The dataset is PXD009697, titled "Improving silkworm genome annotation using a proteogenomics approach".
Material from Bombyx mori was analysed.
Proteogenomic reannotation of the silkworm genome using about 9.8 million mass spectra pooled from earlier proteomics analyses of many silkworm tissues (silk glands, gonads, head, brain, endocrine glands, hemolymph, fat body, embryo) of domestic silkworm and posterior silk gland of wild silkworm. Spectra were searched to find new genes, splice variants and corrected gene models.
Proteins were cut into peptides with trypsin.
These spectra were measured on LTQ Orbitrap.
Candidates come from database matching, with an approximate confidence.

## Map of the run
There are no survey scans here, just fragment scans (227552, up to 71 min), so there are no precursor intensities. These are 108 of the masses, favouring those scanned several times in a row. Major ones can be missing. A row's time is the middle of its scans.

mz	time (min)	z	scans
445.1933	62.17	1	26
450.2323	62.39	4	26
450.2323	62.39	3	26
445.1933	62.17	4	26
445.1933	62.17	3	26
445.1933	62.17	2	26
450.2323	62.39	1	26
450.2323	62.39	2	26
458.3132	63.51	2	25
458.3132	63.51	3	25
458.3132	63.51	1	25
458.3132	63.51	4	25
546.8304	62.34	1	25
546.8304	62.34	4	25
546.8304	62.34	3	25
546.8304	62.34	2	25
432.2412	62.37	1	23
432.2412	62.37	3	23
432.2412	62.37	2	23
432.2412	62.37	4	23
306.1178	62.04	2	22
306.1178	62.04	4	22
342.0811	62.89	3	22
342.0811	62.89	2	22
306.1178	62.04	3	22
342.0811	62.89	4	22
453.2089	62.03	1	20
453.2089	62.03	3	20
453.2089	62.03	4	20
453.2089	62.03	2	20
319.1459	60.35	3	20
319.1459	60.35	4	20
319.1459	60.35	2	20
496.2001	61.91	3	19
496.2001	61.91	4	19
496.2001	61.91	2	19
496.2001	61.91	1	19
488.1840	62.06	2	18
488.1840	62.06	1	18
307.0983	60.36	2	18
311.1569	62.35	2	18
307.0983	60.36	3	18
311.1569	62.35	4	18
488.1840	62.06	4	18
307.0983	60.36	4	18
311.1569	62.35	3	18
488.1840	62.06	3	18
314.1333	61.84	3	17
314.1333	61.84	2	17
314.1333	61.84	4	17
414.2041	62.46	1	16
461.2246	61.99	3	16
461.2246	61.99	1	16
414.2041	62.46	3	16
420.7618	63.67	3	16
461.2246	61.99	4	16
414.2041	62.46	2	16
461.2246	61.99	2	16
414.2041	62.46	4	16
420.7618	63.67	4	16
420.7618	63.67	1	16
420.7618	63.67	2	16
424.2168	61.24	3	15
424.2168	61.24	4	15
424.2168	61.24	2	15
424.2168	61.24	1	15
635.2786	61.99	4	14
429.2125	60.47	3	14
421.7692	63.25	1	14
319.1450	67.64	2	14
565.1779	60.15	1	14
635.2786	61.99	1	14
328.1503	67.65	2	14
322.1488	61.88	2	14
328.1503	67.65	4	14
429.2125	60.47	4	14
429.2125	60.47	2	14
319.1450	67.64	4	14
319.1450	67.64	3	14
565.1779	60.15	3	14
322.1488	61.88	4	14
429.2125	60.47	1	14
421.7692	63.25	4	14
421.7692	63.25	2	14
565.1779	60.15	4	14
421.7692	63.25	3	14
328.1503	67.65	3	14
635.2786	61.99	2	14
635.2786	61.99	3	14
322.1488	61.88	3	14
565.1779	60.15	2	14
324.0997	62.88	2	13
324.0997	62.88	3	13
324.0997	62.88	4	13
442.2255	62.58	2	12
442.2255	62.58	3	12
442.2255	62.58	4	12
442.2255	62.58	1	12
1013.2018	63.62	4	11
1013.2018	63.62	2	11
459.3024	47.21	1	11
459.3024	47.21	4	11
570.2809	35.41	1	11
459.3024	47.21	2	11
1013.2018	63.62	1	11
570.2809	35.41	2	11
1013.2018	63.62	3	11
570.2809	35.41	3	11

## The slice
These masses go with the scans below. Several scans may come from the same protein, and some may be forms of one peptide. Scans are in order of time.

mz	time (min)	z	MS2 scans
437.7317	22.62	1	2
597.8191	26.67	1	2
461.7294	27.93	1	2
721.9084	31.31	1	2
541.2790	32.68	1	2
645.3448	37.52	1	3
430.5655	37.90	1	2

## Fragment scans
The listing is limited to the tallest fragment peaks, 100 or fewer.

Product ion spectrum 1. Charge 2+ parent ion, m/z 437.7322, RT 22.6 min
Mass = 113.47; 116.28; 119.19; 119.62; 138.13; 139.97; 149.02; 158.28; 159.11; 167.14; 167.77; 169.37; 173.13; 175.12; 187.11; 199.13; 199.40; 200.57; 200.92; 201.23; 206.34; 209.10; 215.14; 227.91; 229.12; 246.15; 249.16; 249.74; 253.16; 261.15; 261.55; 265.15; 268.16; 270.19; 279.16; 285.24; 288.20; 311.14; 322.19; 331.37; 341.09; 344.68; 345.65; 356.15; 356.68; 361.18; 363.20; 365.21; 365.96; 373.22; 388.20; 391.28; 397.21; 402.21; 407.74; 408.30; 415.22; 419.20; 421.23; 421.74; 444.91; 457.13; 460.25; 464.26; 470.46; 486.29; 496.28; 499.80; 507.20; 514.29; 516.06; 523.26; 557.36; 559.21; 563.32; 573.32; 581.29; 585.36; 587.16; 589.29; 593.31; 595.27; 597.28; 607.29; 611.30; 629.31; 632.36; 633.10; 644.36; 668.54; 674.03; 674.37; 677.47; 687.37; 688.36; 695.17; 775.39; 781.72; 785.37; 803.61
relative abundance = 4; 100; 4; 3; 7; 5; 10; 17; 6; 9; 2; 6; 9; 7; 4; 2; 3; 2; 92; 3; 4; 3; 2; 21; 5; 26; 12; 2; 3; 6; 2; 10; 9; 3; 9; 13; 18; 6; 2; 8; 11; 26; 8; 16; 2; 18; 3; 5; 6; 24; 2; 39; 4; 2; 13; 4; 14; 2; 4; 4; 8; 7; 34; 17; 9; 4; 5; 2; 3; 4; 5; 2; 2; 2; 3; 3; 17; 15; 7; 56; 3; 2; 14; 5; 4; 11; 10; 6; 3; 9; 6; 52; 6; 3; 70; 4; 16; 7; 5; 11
Best candidate: VSVEVDAR, 99%
Source protein: Transaldolase (Q1HPK3)
Peak identities: y6 at 688.36 | y5 at 589.29 | y4 at 460.25 | y2 at 246.15 | y6++ at 344.68 | y3 at 361.18 | y7 at 775.39 | b4 at 415.22 | b6 at 629.31 | b3-H2O at 268.16 | y1 at 175.12 | a2 at 159.11 | b5-H2O at 496.28 | b4-H2O at 397.21 | b6-H2O at 611.30 | a5 at 486.29 | b2 at 187.11 | b5 at 514.29 | y7++ at 388.20

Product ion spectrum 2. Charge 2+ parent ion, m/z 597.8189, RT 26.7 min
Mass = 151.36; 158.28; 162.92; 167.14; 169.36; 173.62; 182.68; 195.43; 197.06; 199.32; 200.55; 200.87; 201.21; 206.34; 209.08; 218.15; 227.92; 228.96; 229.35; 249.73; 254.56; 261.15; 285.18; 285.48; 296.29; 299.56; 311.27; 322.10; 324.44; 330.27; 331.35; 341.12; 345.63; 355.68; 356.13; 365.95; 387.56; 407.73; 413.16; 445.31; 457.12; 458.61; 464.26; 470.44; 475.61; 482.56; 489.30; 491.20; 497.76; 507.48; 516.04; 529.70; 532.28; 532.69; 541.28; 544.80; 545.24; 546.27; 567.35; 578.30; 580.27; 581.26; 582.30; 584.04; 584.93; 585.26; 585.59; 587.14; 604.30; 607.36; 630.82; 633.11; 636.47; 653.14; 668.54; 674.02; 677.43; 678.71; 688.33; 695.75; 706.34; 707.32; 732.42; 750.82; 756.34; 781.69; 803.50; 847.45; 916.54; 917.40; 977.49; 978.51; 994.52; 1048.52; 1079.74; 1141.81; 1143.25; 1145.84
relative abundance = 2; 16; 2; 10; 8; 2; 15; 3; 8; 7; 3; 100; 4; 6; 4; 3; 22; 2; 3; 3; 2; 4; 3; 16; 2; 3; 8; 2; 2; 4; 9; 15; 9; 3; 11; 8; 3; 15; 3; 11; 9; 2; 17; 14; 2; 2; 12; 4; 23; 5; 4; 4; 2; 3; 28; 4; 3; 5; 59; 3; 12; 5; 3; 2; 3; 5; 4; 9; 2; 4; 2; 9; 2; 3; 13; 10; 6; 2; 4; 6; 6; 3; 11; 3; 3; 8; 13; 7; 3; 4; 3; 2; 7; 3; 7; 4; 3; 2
Best candidate: LSFDKDASIAK, 90%
Source protein: Transaldolase (Q1HPK3)
Peak identities: y10++ at 541.28 | y9++ at 497.76 | y5 at 489.30 | y7 at 732.42 | y8 at 847.45 | y9 at 994.52 | b6 at 706.34 | b6-H2O at 688.33 | b9 at 977.49 | b10 at 1048.52 | y2 at 218.15

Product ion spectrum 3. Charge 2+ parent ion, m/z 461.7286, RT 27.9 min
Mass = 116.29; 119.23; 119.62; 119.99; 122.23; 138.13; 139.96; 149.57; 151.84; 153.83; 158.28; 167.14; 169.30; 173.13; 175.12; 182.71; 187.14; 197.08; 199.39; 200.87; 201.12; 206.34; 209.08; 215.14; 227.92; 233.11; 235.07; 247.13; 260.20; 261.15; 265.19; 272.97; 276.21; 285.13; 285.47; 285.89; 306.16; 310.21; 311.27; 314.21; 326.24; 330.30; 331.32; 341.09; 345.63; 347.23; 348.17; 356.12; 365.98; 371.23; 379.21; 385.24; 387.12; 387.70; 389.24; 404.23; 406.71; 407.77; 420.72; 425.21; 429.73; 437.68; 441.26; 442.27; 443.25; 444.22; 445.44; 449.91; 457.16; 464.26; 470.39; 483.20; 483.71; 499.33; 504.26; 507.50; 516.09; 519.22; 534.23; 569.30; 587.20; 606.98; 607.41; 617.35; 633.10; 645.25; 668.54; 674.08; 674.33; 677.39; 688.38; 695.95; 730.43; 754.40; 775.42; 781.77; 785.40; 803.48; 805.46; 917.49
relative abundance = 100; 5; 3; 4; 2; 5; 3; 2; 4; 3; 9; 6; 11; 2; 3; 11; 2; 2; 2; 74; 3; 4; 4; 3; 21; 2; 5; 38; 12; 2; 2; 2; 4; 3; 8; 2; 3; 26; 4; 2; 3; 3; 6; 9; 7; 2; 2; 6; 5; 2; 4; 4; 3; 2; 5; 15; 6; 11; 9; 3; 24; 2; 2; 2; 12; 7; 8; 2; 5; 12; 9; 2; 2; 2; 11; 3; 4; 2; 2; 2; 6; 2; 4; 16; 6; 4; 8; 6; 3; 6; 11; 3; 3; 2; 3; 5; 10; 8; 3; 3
Best candidate: M[Oxidation]SALDQ[Deamidated]LK, 85%
Source protein: Transaldolase (Q1HPK3)
Peak identities: precursor-CH4SO++ at 429.73 | y5 at 617.35 | y2 at 260.20 | y4 at 504.26 | y6 at 688.38 | y3 at 389.24 | b2 at 235.07 | b6-H2O at 645.25 | y7-H2O++ at 379.21 | y7 at 775.42 | y3-H2O at 371.23

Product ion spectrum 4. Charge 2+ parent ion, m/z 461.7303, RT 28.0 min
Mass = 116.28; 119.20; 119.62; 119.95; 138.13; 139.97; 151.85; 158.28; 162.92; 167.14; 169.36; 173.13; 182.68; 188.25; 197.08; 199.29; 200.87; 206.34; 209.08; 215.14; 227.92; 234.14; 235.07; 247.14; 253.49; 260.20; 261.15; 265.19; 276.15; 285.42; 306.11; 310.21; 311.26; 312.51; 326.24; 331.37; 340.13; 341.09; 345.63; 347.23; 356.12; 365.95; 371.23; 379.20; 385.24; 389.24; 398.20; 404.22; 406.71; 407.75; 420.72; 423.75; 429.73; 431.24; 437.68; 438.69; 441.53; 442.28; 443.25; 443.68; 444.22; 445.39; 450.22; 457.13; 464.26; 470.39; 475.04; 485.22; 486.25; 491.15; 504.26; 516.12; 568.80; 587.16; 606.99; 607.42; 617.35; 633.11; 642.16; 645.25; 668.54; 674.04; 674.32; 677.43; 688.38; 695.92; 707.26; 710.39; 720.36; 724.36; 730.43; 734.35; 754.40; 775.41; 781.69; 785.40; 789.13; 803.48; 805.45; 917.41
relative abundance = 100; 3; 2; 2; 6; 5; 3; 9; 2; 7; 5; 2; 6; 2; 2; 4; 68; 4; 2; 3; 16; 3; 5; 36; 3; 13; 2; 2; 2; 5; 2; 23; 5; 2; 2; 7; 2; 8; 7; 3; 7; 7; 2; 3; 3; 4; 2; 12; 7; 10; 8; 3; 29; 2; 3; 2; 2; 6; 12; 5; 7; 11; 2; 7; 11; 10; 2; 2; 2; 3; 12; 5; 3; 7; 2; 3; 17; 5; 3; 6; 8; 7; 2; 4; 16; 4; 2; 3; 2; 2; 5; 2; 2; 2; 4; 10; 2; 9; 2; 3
Same precursor as scan 3 and at about the same time. The peaks in common include that scan's b2, y2, y3, y4, y5, y6 and y7.
Best candidate: M[Oxidation]SALDQ[Deamidated]LK, 90%
Source protein: Transaldolase (Q1HPK3)
Peak identities: precursor-CH4SO++ at 429.73 | y5 at 617.35 | y6 at 688.38 | y2 at 260.20 | y4 at 504.26 | b6-H2O at 645.25 | b2 at 235.07 | y3 at 389.24 | y7-H2O++ at 379.20 | y7 at 775.41 | b3 at 306.11 | y3-H2O at 371.23 | y4-H2O at 486.25

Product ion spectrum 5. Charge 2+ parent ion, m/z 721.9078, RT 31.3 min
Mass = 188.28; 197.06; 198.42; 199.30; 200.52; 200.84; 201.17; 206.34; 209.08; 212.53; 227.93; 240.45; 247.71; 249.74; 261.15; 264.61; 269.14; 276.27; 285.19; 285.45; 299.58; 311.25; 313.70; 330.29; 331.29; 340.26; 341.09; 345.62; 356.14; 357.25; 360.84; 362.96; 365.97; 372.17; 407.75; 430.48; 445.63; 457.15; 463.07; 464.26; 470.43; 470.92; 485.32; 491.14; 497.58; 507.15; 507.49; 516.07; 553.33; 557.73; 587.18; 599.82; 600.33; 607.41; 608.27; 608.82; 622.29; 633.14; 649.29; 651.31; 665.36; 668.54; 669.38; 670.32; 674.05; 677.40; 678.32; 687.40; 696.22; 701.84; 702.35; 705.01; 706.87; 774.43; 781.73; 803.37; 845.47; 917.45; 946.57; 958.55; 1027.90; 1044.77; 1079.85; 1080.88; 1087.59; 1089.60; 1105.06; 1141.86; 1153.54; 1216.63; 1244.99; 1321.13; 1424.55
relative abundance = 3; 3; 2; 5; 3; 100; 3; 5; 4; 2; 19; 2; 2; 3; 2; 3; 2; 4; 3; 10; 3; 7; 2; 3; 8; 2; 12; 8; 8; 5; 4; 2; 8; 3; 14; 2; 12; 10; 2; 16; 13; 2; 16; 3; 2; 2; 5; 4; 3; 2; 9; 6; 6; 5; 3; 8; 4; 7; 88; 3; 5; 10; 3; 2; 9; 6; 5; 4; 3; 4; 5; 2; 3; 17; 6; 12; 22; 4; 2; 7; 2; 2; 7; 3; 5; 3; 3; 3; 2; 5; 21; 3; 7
Best candidate: LLQ[Deamidated]ELASSDKPLK, 90%
Source protein: Transaldolase (Q1HPK3)
Peak identities: y8 at 845.47 | y7 at 774.43 | y11++ at 608.82 | y9 at 958.55 | y11-H2O++ at 599.82 | y12++ at 665.36 | y3 at 357.25 | y10 at 1087.59 | y11 at 1216.63 | y6 at 687.40 | b6 at 669.38

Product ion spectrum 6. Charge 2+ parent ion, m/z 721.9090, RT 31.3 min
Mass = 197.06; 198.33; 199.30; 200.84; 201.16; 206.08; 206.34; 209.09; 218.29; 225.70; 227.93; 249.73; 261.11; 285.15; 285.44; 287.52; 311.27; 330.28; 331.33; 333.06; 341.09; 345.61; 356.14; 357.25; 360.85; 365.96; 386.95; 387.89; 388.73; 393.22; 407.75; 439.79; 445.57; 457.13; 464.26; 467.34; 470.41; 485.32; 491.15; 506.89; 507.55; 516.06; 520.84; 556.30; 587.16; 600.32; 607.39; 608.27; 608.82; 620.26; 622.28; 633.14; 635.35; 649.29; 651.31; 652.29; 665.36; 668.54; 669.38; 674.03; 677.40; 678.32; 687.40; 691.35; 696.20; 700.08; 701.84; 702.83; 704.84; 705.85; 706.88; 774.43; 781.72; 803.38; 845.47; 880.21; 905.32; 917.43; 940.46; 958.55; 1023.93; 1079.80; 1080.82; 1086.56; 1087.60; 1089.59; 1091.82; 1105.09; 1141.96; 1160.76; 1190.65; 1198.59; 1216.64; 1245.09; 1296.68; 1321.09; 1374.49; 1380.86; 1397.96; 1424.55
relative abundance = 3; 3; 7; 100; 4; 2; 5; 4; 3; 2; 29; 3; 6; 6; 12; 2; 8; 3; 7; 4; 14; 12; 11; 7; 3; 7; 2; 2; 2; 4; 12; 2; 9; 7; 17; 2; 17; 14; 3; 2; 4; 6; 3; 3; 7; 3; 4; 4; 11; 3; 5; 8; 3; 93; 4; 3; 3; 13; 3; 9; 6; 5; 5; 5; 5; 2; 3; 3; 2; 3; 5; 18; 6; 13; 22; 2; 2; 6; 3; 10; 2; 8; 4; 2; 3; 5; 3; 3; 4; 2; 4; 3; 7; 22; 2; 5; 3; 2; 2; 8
Same precursor as scan 5 and at about the same time. Recurring here: scan 5's y6, y7, y8, y9, y10, y11, y11++ and y12++.
Best candidate: LLQ[Deamidated]ELASSDKPLK, 90%
Source protein: Transaldolase (Q1HPK3)
Peak identities: y8 at 845.47 | y7 at 774.43 | y11++ at 608.82 | y9 at 958.55 | y3 at 357.25 | y11 at 1216.64 | y6 at 687.40 | y10 at 1087.60 | b6 at 669.38 | y12++ at 665.36 | b9-H2O at 940.46 | b10 at 1086.56 | b12 at 1296.68

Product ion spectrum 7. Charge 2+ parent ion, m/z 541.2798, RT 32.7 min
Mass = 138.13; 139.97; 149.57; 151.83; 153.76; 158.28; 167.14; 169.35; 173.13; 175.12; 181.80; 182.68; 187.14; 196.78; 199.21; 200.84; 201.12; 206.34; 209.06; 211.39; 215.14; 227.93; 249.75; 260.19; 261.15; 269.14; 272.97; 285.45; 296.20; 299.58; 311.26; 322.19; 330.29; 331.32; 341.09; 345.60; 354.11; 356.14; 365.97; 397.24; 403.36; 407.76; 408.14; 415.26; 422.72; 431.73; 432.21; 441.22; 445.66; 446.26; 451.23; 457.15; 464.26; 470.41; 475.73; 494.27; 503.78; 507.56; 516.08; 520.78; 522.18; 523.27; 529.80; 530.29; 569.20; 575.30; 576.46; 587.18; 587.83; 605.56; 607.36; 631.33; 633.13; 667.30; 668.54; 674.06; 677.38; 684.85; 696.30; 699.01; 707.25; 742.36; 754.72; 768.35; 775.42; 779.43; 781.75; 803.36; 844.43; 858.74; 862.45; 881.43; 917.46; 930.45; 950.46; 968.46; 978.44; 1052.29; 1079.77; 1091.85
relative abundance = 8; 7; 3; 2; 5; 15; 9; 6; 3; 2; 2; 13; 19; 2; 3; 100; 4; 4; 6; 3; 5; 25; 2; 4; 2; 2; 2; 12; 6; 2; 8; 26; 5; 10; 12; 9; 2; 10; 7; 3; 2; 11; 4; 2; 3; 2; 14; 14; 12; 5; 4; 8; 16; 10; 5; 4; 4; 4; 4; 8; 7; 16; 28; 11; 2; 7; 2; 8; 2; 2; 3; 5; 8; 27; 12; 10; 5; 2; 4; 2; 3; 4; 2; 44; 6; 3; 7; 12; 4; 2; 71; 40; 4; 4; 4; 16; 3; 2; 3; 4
Best candidate: ISLTESEFR, 99%
Source protein: Transaldolase (Q1HPK3)
Peak identities: y6 at 768.35 | y7 at 881.43 | y5 at 667.30 | y2 at 322.19 | y8 at 968.46 | y7++ at 441.22 | y7-H2O++ at 432.21 | b3-H2O at 296.20 | b6 at 631.33 | y8-H2O++ at 475.73 | y3 at 451.23 | b7-H2O at 742.36 | y8-H2O at 950.46 | b2 at 201.12 | b4-H2O at 397.24 | a2 at 173.13 | b4 at 415.26 | y1 at 175.12

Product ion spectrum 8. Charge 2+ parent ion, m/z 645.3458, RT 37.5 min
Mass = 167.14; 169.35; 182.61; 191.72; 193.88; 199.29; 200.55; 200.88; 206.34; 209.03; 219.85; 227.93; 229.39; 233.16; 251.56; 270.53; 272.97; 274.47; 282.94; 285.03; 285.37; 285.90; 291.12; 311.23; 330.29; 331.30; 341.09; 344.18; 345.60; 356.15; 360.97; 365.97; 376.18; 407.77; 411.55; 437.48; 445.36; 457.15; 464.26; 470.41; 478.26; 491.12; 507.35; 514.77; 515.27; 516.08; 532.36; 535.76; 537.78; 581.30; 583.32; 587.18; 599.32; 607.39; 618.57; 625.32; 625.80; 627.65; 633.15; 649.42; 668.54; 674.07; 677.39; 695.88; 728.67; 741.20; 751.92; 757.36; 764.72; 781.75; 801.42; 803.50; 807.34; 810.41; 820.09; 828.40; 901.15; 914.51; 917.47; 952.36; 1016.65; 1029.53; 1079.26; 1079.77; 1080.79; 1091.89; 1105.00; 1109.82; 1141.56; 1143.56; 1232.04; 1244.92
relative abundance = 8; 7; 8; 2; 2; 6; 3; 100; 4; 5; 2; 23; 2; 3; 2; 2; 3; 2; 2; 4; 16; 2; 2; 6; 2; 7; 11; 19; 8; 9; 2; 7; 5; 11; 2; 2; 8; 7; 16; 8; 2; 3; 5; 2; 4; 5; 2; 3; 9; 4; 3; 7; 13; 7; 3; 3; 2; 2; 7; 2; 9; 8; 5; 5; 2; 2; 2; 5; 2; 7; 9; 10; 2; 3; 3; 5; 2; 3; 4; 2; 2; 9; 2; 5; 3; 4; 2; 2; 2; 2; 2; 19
Best candidate: FIN[Deamidated]LFAEHGIK, 50%
Source protein: Transaldolase (Q1HPK3), if the peptide is right
Peak identities: y9 at 1029.53 | y7 at 801.42 | b3 at 376.18 | y9++ at 515.27 | y8 at 914.51 | y5 at 583.32 | a2 at 233.16

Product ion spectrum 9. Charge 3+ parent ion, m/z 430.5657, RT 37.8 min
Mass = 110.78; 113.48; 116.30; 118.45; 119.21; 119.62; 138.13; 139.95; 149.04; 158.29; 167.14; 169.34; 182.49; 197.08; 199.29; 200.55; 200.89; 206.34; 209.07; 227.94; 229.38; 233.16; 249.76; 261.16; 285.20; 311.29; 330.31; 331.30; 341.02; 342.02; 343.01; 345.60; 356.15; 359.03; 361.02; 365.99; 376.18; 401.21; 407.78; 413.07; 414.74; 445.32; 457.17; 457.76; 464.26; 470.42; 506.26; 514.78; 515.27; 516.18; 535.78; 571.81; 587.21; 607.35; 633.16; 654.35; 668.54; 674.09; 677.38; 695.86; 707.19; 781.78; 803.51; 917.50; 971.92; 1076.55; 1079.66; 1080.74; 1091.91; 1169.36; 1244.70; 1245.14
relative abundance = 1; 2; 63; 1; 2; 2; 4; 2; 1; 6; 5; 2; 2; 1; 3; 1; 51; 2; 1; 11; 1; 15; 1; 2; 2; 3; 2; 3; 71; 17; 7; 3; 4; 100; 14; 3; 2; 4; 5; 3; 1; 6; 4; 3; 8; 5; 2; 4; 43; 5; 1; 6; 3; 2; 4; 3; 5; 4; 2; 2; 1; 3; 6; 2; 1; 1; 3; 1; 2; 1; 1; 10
Best candidate: unassigned

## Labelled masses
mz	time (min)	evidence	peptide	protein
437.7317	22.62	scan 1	VSVEVDAR	Transaldolase (Q1HPK3)
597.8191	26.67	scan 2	LSFDKDASIAK	Transaldolase (Q1HPK3)
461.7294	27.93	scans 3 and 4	M[Oxidation]SALDQ[Deamidated]LK	Transaldolase (Q1HPK3)
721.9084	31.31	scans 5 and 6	LLQ[Deamidated]ELASSDKPLK	Transaldolase (Q1HPK3)
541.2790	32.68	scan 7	ISLTESEFR	Transaldolase (Q1HPK3)
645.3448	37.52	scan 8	FIN[Deamidated]LFAEHGIK (uncertain)	Transaldolase (Q1HPK3), if the peptide is right
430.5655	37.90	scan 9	unknown	-

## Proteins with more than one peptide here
- Scans 1, 2, 3, 4, 5, 6 and 7: 5 peptides of Transaldolase (Q1HPK3). These scans cover residues 12-19, 103-121, 258-270 and 286-294 of its 332 residues. Scan 8 may belong here too.